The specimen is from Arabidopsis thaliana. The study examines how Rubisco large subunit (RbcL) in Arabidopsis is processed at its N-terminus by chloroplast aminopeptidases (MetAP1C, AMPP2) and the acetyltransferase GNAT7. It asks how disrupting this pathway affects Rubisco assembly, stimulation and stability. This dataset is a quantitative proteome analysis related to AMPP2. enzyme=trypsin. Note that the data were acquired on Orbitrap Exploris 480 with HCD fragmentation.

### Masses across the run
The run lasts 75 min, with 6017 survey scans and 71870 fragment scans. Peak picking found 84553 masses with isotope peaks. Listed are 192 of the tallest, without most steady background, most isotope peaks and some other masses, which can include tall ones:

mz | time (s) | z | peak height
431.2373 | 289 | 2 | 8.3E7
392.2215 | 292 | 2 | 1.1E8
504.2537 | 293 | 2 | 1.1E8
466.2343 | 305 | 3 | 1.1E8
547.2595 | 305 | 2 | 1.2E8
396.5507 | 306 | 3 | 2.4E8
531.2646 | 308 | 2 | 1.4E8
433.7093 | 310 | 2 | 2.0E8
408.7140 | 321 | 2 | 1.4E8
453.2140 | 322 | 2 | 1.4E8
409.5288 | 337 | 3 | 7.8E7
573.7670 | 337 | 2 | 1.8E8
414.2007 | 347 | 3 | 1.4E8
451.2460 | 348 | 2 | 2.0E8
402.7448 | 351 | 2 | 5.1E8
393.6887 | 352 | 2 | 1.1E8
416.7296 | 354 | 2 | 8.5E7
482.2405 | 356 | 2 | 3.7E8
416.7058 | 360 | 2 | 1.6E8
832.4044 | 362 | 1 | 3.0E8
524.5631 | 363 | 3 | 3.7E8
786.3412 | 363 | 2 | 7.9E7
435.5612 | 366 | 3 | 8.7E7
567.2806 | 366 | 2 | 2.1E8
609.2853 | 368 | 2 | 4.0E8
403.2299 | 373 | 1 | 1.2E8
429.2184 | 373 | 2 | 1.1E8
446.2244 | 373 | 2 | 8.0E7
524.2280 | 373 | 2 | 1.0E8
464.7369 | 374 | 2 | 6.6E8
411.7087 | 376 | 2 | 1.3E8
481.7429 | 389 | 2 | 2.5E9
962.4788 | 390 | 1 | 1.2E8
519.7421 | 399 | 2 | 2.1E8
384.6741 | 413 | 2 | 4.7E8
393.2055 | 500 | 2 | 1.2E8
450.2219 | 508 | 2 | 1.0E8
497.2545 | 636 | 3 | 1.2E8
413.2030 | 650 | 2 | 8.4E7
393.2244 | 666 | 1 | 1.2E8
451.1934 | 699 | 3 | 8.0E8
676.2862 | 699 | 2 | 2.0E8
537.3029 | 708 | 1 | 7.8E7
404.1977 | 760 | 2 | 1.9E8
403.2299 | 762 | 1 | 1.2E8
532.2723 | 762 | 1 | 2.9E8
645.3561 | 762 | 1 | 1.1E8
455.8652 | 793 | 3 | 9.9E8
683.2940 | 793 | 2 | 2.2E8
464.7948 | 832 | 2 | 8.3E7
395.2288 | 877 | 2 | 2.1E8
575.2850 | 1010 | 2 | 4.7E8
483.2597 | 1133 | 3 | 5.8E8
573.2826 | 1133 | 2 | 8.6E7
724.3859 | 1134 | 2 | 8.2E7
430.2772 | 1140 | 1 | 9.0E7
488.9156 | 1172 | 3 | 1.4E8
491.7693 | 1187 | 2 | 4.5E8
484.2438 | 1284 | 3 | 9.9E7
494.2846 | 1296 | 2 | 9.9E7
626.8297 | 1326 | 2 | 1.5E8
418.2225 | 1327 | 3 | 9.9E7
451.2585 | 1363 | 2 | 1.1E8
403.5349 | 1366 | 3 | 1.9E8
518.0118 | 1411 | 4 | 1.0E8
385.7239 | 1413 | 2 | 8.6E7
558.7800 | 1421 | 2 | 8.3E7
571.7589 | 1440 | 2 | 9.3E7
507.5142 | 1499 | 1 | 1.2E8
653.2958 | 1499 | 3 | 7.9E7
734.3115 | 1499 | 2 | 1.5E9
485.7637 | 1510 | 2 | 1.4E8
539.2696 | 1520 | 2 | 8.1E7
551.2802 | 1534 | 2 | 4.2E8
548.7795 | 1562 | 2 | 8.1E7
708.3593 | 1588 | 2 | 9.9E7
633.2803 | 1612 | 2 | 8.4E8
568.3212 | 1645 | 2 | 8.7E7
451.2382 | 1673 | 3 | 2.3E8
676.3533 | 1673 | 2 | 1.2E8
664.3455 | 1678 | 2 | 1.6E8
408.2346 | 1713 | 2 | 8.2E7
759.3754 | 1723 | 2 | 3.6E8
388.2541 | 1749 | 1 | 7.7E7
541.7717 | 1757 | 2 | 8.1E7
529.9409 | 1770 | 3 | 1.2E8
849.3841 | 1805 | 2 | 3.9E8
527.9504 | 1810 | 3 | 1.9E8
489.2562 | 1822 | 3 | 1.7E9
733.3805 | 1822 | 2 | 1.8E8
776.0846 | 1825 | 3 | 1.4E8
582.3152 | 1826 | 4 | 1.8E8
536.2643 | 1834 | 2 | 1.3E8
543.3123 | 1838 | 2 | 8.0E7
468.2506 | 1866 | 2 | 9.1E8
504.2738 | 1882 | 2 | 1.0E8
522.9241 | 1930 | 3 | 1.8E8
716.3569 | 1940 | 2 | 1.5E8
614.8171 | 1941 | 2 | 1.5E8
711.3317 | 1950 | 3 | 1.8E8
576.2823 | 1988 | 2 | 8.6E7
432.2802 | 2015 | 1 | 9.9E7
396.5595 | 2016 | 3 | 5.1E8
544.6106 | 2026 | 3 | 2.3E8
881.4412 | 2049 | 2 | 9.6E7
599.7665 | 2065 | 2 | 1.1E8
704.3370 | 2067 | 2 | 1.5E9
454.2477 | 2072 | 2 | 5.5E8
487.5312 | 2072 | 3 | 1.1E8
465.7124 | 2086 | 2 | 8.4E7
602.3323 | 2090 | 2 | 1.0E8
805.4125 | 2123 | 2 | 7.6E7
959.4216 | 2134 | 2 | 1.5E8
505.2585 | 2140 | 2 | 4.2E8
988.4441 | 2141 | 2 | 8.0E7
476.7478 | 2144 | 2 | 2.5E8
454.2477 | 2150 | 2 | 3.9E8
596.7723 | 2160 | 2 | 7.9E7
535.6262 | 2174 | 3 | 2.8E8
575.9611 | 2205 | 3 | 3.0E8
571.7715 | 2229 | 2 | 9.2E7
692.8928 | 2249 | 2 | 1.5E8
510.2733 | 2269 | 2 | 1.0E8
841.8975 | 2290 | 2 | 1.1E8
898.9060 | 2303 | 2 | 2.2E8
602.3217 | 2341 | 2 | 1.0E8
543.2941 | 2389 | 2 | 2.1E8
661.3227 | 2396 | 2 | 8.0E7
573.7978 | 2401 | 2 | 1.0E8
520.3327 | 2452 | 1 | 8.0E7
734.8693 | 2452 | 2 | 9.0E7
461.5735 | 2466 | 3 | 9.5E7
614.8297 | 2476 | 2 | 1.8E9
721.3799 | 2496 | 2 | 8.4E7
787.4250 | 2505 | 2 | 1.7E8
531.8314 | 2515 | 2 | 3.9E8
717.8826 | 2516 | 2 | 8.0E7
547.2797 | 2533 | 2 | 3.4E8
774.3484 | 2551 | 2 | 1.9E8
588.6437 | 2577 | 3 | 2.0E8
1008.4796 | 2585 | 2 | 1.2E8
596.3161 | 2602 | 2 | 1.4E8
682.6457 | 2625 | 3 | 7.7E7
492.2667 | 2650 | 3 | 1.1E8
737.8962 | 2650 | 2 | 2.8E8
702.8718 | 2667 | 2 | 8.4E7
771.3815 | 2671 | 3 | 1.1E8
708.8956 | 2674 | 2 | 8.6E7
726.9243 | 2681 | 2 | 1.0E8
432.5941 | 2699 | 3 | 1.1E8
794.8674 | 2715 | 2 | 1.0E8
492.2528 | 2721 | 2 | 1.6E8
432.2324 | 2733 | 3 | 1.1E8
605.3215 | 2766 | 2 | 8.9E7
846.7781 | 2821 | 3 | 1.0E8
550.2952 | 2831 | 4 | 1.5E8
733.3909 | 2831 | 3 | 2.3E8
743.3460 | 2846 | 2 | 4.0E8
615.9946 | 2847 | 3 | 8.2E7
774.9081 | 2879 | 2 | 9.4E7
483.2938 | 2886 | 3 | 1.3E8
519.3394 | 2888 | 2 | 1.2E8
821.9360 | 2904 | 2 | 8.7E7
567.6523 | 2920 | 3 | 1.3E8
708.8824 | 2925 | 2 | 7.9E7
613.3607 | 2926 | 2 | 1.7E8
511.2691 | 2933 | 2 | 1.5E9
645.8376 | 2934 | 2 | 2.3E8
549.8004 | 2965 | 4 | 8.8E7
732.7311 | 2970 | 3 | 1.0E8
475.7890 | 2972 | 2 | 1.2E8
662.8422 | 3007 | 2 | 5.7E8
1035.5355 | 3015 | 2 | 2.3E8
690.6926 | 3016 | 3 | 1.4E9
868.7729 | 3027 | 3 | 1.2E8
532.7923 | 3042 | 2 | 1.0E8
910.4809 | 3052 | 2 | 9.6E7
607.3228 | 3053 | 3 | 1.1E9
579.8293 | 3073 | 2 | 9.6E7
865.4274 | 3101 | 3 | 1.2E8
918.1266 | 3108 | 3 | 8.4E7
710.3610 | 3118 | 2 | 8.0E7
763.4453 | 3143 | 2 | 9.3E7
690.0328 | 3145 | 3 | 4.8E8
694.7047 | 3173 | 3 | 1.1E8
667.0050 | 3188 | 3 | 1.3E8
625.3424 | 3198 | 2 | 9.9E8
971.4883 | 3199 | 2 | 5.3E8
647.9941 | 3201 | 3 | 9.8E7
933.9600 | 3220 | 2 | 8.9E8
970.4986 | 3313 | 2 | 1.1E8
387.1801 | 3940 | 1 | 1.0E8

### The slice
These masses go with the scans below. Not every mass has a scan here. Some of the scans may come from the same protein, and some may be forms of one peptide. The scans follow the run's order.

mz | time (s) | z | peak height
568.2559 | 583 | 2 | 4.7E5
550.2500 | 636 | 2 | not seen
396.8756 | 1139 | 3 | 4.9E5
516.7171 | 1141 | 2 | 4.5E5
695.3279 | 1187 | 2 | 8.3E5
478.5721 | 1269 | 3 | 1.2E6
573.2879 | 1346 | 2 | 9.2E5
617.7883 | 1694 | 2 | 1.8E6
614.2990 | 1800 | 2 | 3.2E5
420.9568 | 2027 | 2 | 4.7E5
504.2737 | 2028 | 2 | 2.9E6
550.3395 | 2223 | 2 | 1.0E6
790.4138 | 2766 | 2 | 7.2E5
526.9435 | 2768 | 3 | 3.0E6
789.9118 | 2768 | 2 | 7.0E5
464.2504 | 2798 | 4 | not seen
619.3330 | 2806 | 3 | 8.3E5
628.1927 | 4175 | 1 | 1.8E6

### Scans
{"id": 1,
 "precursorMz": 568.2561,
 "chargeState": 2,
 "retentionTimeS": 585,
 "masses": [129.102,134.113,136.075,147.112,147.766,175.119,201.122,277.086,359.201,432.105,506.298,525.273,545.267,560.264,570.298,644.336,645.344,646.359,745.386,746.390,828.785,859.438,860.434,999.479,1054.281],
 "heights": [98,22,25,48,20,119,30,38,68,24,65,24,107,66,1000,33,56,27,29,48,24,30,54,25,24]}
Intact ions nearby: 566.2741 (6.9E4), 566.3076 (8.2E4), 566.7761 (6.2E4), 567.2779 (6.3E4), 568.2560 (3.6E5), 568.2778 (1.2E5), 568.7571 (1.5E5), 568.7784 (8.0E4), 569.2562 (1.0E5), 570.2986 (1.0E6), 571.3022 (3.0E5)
Fragment ions: y1 +R = 175.119; y3 +PS = 359.201; y5 +GE = 545.267; y6 +V = 644.336; y7 +T = 745.386; y8 +N = 859.438; b2 +M(ox)E = 277.086
Suggested sequence: M(ox)ENTVGEPSR (confidence 0.99)

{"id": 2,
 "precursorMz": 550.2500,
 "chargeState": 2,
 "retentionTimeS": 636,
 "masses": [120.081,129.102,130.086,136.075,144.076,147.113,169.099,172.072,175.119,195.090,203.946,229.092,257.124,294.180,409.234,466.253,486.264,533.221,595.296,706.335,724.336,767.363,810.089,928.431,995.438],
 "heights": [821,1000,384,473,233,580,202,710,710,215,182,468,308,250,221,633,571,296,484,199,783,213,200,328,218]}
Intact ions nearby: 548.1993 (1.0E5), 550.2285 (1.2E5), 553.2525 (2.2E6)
Fragment ions: y1 +R = 175.119; y3 +PH = 409.234; y4 +G = 466.253; y5 +E = 595.296; y6 +E = 724.336; y8 +GF = 928.431; b2 +NG = 172.072; b3 +G = 229.092; y6-H2O = 706.335; a2 = 144.076; imm(F) = 120.081
Suggested sequence: NGGFEEGPHR (confidence 0.99)

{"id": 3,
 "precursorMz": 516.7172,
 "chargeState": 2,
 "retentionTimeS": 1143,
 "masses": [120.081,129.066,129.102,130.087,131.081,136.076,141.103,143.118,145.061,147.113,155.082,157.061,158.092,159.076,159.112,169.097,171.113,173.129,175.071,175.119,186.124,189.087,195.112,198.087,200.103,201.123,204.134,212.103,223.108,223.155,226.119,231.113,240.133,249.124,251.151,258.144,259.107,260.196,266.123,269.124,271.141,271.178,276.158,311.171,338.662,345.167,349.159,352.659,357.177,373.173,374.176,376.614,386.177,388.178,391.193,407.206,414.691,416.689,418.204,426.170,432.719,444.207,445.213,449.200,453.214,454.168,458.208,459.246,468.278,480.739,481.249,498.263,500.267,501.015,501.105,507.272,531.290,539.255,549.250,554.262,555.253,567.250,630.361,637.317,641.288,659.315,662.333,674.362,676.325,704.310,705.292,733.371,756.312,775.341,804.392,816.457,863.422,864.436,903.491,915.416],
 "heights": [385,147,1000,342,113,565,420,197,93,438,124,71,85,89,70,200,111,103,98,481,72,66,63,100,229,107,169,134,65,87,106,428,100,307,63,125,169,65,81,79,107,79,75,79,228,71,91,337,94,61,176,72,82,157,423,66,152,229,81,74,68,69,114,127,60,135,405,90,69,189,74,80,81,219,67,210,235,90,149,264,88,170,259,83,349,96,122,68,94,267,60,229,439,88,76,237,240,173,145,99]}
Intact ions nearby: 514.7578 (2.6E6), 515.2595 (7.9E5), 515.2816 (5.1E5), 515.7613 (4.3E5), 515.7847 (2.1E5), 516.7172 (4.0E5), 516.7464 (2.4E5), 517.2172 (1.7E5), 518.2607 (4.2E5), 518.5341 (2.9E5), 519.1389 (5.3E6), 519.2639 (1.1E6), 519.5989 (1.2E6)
Fragment ions: y1 +R = 175.119; y3 +SE = 391.193; y4 +Y = 554.262; y5 +S = 641.288; y6 +D = 756.312; y1-NH3 = 158.092; b2-H2O = 259.107; a2 = 249.124; imm(F) = 120.081; imm(Y) = 136.076
Suggested sequence: EFDSYSER (confidence 0.99)

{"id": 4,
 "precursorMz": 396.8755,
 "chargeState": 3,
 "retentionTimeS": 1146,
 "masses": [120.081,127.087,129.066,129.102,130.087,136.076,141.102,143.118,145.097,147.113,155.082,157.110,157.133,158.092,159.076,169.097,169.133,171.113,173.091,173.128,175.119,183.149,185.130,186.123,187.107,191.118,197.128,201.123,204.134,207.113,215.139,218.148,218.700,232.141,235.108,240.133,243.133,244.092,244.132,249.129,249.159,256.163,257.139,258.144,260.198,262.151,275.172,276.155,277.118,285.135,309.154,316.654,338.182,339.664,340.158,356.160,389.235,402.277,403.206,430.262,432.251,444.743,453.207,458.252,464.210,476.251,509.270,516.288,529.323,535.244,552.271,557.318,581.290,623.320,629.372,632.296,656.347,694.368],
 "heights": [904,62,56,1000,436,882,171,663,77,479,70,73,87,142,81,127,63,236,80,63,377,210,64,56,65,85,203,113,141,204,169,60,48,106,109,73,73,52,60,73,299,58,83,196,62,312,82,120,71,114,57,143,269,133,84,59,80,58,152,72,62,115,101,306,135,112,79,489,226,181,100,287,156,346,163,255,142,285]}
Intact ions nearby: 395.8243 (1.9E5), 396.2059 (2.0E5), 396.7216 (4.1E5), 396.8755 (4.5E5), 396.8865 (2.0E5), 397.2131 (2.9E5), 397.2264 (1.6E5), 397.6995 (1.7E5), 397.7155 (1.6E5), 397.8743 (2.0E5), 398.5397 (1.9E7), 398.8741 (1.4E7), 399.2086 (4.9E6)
Fragment ions: y1 +R = 175.119; y2 +S = 262.151; y4 +SD = 464.210; y5 +A = 535.244; y6 +P = 632.296; y6²⁺ = 316.654; b4 = 458.252; b5 +V = 557.318; y1-H2O = 157.110; y1-NH3 = 158.092; a5 = 529.323; imm(F) = 120.081
Suggested sequence: RPGFVPASDSR (confidence 0.99)

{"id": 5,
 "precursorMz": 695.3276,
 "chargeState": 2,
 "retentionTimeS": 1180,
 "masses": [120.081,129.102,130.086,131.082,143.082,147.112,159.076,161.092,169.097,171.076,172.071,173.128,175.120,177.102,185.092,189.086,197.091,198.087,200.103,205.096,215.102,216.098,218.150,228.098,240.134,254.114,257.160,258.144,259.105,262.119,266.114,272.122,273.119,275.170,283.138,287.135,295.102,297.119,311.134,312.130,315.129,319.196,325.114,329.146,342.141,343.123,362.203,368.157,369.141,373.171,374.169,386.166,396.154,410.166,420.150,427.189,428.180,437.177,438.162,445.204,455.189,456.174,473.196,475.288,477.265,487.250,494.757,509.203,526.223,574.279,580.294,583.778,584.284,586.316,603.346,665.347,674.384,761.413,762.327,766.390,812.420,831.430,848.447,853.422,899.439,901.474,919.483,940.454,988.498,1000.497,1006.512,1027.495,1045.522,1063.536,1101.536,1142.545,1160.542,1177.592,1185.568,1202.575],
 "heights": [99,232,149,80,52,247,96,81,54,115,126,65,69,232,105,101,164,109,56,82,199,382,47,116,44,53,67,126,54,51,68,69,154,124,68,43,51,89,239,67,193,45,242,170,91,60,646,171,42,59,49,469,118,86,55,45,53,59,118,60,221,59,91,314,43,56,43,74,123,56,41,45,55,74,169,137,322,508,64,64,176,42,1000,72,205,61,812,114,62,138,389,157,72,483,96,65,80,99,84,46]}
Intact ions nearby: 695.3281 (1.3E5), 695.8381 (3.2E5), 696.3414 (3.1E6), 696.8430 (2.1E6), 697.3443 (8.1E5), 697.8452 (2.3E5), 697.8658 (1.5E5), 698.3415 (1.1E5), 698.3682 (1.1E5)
Fragment ions: y1 +K = 147.112; y8 = 766.390; y9 +S = 853.422; y10 +S = 940.454; y11 +S = 1027.495; y13 +GT = 1185.568; b2 +GF = 205.096; b3 +G = 262.119; y1-H2O = 129.102; y1-NH3 = 130.086; y13-H2O²⁺ = 584.284; a2 = 177.102; imm(F) = 120.081
Suggested sequence: GFGTSSSSSSSSALK (confidence 0.90)

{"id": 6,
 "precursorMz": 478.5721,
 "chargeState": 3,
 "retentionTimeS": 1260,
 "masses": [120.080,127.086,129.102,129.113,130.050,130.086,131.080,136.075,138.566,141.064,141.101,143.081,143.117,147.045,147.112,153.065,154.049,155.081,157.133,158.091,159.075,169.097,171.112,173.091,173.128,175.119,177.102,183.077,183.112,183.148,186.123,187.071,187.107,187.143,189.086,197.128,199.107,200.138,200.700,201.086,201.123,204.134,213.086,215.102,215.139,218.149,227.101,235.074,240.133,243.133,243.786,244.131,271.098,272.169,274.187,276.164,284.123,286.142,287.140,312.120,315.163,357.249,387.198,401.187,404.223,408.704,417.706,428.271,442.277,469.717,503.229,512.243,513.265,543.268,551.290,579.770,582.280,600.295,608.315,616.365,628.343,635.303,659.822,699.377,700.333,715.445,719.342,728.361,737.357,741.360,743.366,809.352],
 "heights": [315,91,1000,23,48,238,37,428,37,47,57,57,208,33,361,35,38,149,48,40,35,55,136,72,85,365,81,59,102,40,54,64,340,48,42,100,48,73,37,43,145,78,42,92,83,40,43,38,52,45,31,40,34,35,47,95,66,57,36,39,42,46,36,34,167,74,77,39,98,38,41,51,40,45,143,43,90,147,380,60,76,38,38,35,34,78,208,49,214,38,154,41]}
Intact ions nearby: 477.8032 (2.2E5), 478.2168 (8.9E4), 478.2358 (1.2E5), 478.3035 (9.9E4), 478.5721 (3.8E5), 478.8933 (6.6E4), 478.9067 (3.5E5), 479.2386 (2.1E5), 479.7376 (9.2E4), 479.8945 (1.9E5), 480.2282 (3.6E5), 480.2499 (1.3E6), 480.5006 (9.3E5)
Fragment ions: y1 +R = 175.119; y2 +T = 276.164; y3 +Q = 404.223; y4 +F = 551.290; y5 +G = 608.315; y6 +E = 737.357; y7²⁺ +P = 417.706; b2 +AK = 200.138; b3 +D = 315.163; b5 +VE = 543.268; b6 +G = 600.295; b11²⁺ = 579.770; y1-NH3 = 158.091; y3-NH3 = 387.198; y6-H2O = 719.342; y7-H2O²⁺ = 408.704; b2-NH3 = 183.112; b4-NH3²⁺ = 199.107; b6-H2O = 582.280; b8-NH3 = 809.352; int(EGP) = 284.123; imm(F) = 120.080; imm(R) = 129.113
Suggested sequence: AKDVEGPEGFQTR (confidence 0.99)

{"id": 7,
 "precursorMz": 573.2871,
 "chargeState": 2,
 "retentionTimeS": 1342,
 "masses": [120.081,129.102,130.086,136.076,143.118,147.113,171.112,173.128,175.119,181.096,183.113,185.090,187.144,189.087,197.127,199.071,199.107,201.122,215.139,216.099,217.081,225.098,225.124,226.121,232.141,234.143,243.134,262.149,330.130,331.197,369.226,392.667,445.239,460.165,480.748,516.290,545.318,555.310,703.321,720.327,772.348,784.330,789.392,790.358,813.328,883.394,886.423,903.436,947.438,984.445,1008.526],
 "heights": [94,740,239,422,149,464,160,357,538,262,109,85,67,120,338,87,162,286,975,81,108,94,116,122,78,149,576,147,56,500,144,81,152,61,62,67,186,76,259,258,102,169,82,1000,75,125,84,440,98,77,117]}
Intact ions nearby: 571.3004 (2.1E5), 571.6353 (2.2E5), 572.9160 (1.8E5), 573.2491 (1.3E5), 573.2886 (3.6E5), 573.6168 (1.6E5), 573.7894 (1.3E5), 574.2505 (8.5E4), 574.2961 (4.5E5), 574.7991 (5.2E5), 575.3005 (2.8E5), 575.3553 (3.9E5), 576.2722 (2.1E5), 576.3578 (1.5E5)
Fragment ions: y1 +K = 147.113; y2 +S = 234.143; y3 +P = 331.197; y4 +N = 445.239; y6 +EE = 703.321; y7 +S = 790.358; y8 +L = 903.436; b2 +EL = 243.134; y1-H2O = 129.102; y1-NH3 = 130.086; y7-H2O = 772.348; y8-NH3 = 886.423; b2-H2O = 225.124; a2 = 215.139; int(LS-CO) = 173.128; int(LS-H2O) = 183.113; int(PS) = 185.090; int(SE-CO) = 189.087; int(SE-H2O) = 199.071; int(LS) = 201.122; int(SE) = 217.081; int(SEEN) = 460.165
Suggested sequence: ELLSEENPSK (confidence 0.99)

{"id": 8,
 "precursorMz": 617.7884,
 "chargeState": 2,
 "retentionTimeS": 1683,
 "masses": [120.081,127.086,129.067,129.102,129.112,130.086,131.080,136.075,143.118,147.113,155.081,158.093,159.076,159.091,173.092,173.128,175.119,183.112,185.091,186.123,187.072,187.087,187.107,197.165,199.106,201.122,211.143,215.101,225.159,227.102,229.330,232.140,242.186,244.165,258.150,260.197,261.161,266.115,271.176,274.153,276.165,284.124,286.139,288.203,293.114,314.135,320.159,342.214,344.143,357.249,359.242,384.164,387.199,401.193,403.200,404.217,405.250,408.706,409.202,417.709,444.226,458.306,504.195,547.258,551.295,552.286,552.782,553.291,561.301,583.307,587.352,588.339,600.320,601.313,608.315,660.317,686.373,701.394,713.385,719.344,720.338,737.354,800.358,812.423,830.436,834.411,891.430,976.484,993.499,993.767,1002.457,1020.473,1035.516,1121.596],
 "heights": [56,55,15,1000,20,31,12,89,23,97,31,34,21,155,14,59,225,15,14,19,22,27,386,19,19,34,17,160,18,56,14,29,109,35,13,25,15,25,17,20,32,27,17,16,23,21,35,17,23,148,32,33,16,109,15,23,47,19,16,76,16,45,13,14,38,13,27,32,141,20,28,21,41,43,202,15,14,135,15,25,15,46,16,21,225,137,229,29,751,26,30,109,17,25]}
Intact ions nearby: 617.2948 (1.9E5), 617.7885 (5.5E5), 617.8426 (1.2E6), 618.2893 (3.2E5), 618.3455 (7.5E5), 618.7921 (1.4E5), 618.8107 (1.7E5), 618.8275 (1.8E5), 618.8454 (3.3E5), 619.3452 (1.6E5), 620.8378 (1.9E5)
Relative to scan 6, the neutral mass is about 199.13 Da lighter. Shared peaks include that scan's y1, y2, y3, y4, y5, y6 and y7²⁺. Shifted by that mass: that scan's b5 to 344.143 (b3 here).
Fragment ions: y1 +R = 175.119; y2 +T = 276.165; y3 +Q = 404.217; y4 +F = 551.295; y5 +G = 608.315; y6 +E = 737.354; y7 +P = 834.411; y7²⁺ = 417.709; y8 +G = 891.430; y9 +E = 1020.473; b2 +DV = 215.101; b3 +E = 344.143; y1-NH3 = 158.093; y3-NH3 = 387.199; y6-H2O = 719.344; y6-NH3 = 720.338; y7-H2O²⁺ = 408.706; y7-NH3²⁺ = 409.202; y9-H2O = 1002.457; a2 = 187.107; int(EGP-H2O) = 266.115; int(EGP) = 284.124; int(VEG) = 286.139; imm(F) = 120.081; imm(R) = 129.112
Suggested sequence: DVEGPEGFQTR (confidence 0.99)

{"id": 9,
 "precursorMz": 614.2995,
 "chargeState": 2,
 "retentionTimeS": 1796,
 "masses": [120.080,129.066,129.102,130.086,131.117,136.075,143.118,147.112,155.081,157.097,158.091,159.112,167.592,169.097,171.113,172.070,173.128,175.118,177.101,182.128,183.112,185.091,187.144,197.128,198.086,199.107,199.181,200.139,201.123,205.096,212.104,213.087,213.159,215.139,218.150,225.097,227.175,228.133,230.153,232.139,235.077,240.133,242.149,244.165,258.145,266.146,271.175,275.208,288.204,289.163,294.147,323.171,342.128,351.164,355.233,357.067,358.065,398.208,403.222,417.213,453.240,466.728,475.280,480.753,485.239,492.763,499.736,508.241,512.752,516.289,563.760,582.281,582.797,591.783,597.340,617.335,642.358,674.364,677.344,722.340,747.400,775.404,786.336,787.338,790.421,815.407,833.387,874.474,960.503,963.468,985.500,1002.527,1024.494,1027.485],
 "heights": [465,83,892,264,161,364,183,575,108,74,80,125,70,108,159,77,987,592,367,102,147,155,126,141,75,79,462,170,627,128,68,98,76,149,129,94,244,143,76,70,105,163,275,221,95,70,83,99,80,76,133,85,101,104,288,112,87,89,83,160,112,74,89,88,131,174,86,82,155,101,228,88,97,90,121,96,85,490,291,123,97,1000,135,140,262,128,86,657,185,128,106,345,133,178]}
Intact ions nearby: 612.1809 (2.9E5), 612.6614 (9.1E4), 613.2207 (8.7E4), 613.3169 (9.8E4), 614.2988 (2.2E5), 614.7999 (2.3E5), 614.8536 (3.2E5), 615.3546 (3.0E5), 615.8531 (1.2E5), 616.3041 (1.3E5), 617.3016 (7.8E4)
Fragment ions: y1 +K = 147.112; y2 +M(ox) = 294.147; y4 +DV = 508.241; y6 +YD = 786.336; y8 +LQ = 1027.485; b2 +TV = 201.123; y1-H2O = 129.102; y1-NH3 = 130.086; b2-H2O = 183.112; a2 = 173.128; imm(Y) = 136.075
Suggested sequence: TVLQYDDVM(ox)K (confidence 0.98)
Likely also present: LLQVTGTVQNR (2+, m/z 614.85): y1 = 175.118; b2 = 227.175; y2 = 289.163; b3 = 355.233; y4 = 516.289; y5 = 617.335; y7 = 775.404; y8 = 874.474; y9 = 1002.527

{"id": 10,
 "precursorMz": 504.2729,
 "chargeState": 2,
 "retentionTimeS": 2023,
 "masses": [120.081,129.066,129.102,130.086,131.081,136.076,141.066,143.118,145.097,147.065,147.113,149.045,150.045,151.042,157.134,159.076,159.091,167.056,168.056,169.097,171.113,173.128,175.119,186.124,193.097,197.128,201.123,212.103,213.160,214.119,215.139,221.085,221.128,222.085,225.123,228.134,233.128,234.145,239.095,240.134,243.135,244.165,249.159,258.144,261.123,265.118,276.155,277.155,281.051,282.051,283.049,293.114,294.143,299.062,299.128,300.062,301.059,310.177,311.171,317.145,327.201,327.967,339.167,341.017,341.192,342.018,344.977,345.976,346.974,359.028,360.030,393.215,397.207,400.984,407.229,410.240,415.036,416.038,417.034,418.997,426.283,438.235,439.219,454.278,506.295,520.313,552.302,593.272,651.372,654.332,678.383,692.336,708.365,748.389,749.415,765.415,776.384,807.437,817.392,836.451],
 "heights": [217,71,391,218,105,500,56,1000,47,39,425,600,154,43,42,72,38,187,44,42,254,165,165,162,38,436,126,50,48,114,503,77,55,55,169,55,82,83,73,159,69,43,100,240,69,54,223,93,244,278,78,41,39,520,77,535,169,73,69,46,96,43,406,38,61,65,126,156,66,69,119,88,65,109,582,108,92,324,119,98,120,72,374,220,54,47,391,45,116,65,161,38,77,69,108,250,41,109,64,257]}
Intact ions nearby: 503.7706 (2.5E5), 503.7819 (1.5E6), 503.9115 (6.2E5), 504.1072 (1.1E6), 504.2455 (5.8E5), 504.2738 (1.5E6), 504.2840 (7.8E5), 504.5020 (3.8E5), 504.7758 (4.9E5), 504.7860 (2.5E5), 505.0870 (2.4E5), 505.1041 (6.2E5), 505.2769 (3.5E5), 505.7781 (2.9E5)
Fragment ions: y1 +K = 147.113; y2 +E = 276.155; y3 +Y = 439.219; y4 +L = 552.302; y5 +V = 651.372; y6 +N = 765.415; b2 +EL = 243.135; y1-H2O = 129.102; y1-NH3 = 130.086; y2-H2O = 258.144; y6-NH3 = 748.389; b2-H2O = 225.123; b3-H2O = 339.167; b4-H2O = 438.235; a2 = 215.139; int(LNV) = 327.201; imm(Y) = 136.076
Suggested sequence: ELNVLYEK (confidence 0.99)

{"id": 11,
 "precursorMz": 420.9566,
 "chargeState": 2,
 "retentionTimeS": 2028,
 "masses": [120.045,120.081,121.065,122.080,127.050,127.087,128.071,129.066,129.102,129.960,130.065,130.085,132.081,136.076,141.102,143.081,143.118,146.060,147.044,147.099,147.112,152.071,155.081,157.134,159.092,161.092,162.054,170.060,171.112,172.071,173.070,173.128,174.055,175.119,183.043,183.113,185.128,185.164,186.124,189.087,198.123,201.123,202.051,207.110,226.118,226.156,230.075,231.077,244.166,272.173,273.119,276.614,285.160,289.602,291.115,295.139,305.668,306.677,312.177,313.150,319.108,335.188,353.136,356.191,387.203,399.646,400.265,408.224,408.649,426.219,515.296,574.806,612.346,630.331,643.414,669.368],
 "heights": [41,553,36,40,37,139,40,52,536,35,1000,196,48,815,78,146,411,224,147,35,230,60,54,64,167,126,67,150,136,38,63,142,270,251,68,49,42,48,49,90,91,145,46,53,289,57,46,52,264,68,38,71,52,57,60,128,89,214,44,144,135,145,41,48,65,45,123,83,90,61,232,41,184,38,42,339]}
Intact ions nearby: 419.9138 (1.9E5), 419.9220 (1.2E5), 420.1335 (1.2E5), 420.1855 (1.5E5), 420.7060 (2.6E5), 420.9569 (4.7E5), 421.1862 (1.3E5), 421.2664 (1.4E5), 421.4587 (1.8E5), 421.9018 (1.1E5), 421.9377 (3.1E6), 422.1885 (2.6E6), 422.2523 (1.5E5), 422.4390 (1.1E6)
Fragment ions: -
Suggested sequence: unidentified

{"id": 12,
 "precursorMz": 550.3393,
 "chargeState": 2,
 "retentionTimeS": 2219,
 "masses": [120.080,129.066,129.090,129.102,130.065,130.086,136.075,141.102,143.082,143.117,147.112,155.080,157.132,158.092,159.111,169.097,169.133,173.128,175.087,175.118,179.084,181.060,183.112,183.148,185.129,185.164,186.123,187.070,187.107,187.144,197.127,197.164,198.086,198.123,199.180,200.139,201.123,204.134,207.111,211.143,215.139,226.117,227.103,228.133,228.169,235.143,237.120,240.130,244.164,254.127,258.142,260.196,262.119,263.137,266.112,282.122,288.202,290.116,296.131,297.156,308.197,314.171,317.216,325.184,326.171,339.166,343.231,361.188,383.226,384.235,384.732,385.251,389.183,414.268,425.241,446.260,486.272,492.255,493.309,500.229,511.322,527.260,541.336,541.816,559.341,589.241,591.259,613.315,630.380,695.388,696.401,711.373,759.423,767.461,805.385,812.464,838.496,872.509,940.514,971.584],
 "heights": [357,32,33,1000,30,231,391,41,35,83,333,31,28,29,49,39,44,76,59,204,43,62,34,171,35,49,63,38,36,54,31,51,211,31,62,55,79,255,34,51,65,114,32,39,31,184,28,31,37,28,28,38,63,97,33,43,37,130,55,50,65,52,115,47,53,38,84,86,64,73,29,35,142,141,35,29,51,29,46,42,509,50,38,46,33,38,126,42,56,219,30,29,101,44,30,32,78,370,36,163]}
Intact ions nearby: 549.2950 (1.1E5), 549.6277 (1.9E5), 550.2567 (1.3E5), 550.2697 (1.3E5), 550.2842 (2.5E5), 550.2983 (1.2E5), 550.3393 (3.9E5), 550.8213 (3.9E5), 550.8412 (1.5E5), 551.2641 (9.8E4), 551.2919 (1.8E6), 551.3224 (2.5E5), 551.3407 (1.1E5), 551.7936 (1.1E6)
Fragment ions: y1 +K = 147.112; y2 +L = 260.196; y3 +G = 317.216; y4 +E = 446.260; y5 +L = 559.341; y6 +A = 630.380; y7 +E = 759.423; y8 +L = 872.509; y9 +V = 971.584; b2 +KV = 228.169; b5 +LEA = 541.336; y1-H2O = 129.102; y1-NH3 = 130.086; b2-NH3 = 211.143; b7-H2O²⁺ = 383.226; precursor-NH3²⁺ = 541.816
Suggested sequence: KVLEALEGLK (confidence 0.99)

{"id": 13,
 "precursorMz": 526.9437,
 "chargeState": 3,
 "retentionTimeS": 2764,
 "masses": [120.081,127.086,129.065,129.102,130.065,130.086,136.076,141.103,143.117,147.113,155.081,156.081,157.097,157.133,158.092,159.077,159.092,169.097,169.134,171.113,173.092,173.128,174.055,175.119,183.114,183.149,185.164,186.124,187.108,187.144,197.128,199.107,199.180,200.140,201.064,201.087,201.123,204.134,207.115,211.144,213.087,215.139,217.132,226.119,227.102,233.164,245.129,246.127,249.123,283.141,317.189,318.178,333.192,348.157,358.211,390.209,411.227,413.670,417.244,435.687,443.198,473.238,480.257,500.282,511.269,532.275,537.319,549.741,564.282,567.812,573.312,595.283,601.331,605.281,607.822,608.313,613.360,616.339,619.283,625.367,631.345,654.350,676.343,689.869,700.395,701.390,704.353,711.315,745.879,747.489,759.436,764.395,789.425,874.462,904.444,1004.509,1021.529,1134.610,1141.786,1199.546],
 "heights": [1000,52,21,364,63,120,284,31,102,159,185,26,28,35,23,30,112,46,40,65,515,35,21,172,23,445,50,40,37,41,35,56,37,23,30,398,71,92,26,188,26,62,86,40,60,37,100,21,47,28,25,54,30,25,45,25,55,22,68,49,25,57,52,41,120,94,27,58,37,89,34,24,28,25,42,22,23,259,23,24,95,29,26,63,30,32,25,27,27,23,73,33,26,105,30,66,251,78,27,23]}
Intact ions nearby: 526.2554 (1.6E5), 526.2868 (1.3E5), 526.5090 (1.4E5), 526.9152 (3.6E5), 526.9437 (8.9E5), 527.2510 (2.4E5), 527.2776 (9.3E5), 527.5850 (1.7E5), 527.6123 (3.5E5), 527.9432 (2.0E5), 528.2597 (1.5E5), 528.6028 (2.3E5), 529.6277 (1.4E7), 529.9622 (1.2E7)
Fragment ions: y1 +K = 147.113; y2 +G = 204.134; y3 +N = 318.178; y4 +V = 417.244; y5 +D = 532.275; y6 +V = 631.345; y7 +K = 759.436; y8 +D = 874.462; y9 +F = 1021.529; y9²⁺ = 511.269; y10 +I = 1134.610; y10²⁺ = 567.812; y11²⁺ +P = 616.339; y11³⁺ = 411.227; y12²⁺ +F = 689.869; b2 +AE = 201.087; b3 +F = 348.157; y1-H2O = 129.102; y1-NH3 = 130.086; y2-H2O = 186.124; y2-NH3 = 187.108; y9-NH3 = 1004.509; y11-NH3²⁺ = 607.822; y13-NH3²⁺ = 745.879; a2 = 173.092; int(PI-CO) = 183.149; int(PI) = 211.144; int(FP-CO) = 217.132; int(FP) = 245.129; int(FPI) = 358.211; int(PIFD) = 473.238; int(PIFDK) = 601.331; imm(F) = 120.081
Suggested sequence: AEFPIFDKVDVNGK (confidence 0.99)

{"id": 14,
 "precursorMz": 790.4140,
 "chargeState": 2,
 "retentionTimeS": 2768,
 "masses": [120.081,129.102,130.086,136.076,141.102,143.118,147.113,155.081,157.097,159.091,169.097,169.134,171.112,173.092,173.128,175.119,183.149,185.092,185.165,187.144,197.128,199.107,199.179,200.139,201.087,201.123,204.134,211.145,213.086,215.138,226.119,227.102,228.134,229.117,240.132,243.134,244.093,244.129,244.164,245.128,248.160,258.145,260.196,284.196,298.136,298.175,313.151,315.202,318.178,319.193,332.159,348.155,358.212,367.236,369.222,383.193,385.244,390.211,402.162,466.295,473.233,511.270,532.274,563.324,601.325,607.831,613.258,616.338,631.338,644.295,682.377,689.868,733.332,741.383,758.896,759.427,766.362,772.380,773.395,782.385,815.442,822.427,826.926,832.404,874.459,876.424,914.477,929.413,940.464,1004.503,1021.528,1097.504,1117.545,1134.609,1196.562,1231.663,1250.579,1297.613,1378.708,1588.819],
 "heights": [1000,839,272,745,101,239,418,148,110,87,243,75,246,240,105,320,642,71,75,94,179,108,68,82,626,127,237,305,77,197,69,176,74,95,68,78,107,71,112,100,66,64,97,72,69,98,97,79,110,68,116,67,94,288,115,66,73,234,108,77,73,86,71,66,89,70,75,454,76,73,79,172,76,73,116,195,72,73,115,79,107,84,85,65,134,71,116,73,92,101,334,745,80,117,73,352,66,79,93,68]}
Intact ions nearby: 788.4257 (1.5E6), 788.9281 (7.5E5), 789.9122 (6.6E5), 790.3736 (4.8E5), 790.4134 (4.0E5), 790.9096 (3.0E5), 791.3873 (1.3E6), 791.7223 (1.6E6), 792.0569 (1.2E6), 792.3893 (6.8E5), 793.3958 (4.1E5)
Fragment ions: y1 +K = 147.113; y2 +G = 204.134; y3 +N = 318.178; y5 +DV = 532.274; y6 +V = 631.338; y7 +K = 759.427; y8 +D = 874.459; y9 +F = 1021.528; y9²⁺ = 511.270; y10 +I = 1134.609; y11 +P = 1231.663; y11²⁺ = 616.338; y12²⁺ +F = 689.868; b2 +AE = 201.087; b3 +F = 348.155; y1-H2O = 129.102; y1-NH3 = 130.086; y9-NH3 = 1004.503; y11-NH3²⁺ = 607.831; a2 = 173.092; int(FPI) = 358.212; imm(F) = 120.081
Suggested sequence: AEFPIFDKVDVNGK at M+1 (confidence 0.99)

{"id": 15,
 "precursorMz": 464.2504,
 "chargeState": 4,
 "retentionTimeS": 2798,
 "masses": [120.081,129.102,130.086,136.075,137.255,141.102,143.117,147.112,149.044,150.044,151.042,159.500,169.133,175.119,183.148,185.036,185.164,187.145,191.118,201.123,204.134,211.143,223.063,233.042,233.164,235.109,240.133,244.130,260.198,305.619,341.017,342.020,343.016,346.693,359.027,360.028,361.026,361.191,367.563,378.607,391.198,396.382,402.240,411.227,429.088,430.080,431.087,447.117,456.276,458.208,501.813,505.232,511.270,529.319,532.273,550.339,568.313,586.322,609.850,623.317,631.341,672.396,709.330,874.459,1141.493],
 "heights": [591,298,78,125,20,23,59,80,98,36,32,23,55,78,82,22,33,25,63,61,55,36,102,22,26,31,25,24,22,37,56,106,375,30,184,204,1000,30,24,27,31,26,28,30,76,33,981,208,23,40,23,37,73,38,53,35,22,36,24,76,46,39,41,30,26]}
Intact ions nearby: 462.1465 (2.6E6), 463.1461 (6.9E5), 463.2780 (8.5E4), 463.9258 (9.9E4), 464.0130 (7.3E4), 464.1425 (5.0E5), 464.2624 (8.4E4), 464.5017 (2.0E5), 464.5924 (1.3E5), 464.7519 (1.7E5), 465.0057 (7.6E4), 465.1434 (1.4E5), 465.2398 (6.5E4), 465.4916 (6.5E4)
Compared with scan 13, this peptide measures about 275.16 Da heavier. Shared peaks include that scan's y1, y2, y5, y6, y8, y9²⁺ and y11³⁺. Moved by the same mass: that scan's b3 to 623.317 (b5 here).
Fragment ions: y1 +K = 147.112; y2 +G = 204.134; y5 +DVN = 532.273; y6 +V = 631.341; y8 +DK = 874.459; y9²⁺ +F = 511.270; y11³⁺ +PI = 411.227; b5 = 623.317; y1-H2O = 129.102; y1-NH3 = 130.086; imm(F) = 120.081
Suggested sequence: FKAEFPIFDKVDVNGK (confidence 0.90)

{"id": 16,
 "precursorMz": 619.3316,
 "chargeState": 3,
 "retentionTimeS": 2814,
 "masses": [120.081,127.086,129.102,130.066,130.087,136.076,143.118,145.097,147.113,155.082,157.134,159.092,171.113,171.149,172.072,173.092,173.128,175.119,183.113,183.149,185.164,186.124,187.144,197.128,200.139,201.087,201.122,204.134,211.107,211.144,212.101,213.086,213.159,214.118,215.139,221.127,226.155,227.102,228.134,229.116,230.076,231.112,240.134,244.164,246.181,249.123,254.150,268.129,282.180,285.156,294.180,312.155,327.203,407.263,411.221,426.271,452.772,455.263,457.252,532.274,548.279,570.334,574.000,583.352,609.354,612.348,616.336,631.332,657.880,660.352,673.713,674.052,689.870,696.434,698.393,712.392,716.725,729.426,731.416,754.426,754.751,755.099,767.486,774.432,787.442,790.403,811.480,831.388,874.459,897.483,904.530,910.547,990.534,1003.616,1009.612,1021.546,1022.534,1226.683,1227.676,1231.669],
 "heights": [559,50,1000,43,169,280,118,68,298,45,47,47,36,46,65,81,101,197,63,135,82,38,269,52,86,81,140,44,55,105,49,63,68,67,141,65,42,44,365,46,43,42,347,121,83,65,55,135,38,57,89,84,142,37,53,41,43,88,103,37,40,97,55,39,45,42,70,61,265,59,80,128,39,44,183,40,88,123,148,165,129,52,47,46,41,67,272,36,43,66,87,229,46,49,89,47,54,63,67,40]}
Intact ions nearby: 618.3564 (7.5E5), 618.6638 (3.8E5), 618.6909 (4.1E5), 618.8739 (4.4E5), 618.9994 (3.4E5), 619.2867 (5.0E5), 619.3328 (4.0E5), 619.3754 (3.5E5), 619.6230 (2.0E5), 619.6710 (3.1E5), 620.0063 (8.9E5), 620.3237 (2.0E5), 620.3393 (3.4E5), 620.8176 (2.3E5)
Fragment ions: y1 +K = 147.113; y2 +G = 204.134; y5 +DVN = 532.274; y6 +V = 631.332; y8 +DK = 874.459; y11 +PIF = 1231.669; y11²⁺ = 616.336; y12²⁺ +F = 689.870; b9²⁺ = 548.279; y1-H2O = 129.102; y1-NH3 = 130.087; y2-H2O = 186.124; imm(F) = 120.081
Suggested sequence: FKAEFPIFDKVDVNGK at M+2 (confidence 0.90)

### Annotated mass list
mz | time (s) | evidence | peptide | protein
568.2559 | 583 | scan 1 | M(ox)ENTVGEPSR | MJC20.26
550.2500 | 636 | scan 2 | NGGFEEGPHR | ATHA2-1
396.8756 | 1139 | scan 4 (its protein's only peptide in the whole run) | RPGFVPASDSR | SEC23A (rests on one peptide)
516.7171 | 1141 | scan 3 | EFDSYSER | At1g04350
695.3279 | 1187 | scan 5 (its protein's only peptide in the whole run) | GFGTSSSSSSSSALK | MFS1 (rests on one peptide)
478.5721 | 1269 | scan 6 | AKDVEGPEGFQTR | PIP2-2
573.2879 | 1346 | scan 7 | ELLSEENPSK | At1g04350
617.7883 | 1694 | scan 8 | DVEGPEGFQTR | PIP2-2
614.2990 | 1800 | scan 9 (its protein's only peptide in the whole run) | TVLQYDDVM(ox)K | MAP2A (or a close relative) (rests on one peptide)
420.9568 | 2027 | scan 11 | unknown | -
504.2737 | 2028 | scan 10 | ELNVLYEK | GPX2
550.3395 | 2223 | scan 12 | KVLEALEGLK | RPS20
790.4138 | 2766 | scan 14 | AEFPIFDKVDVNGK at M+1 | GPX2
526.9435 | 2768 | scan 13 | AEFPIFDKVDVNGK | GPX2
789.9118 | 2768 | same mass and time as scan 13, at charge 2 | AEFPIFDKVDVNGK | GPX2
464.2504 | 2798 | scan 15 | FKAEFPIFDKVDVNGK | GPX2
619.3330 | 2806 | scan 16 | FKAEFPIFDKVDVNGK at M+2 | GPX2
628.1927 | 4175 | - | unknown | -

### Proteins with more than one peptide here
- Scans 3 and 7: 2 peptides of 1-aminocyclopropane-1-carboxylate oxidase homolog 6 (At1g04350, P93824). These scans cover residues 5-12 and 322-331 of its 360 residues.
- Scans 6 and 8: 2 peptides of Aquaporin PIP2-2 (PIP2-2, P43287). These scans cover residues 2-14 of its 285 residues.
- Scans 10, 13, 14, 15 and 16: 3 peptides of Probable glutathione peroxidase 2 (GPX2, O04922). These scans cover residues 50-57 and 92-107 of its 169 residues.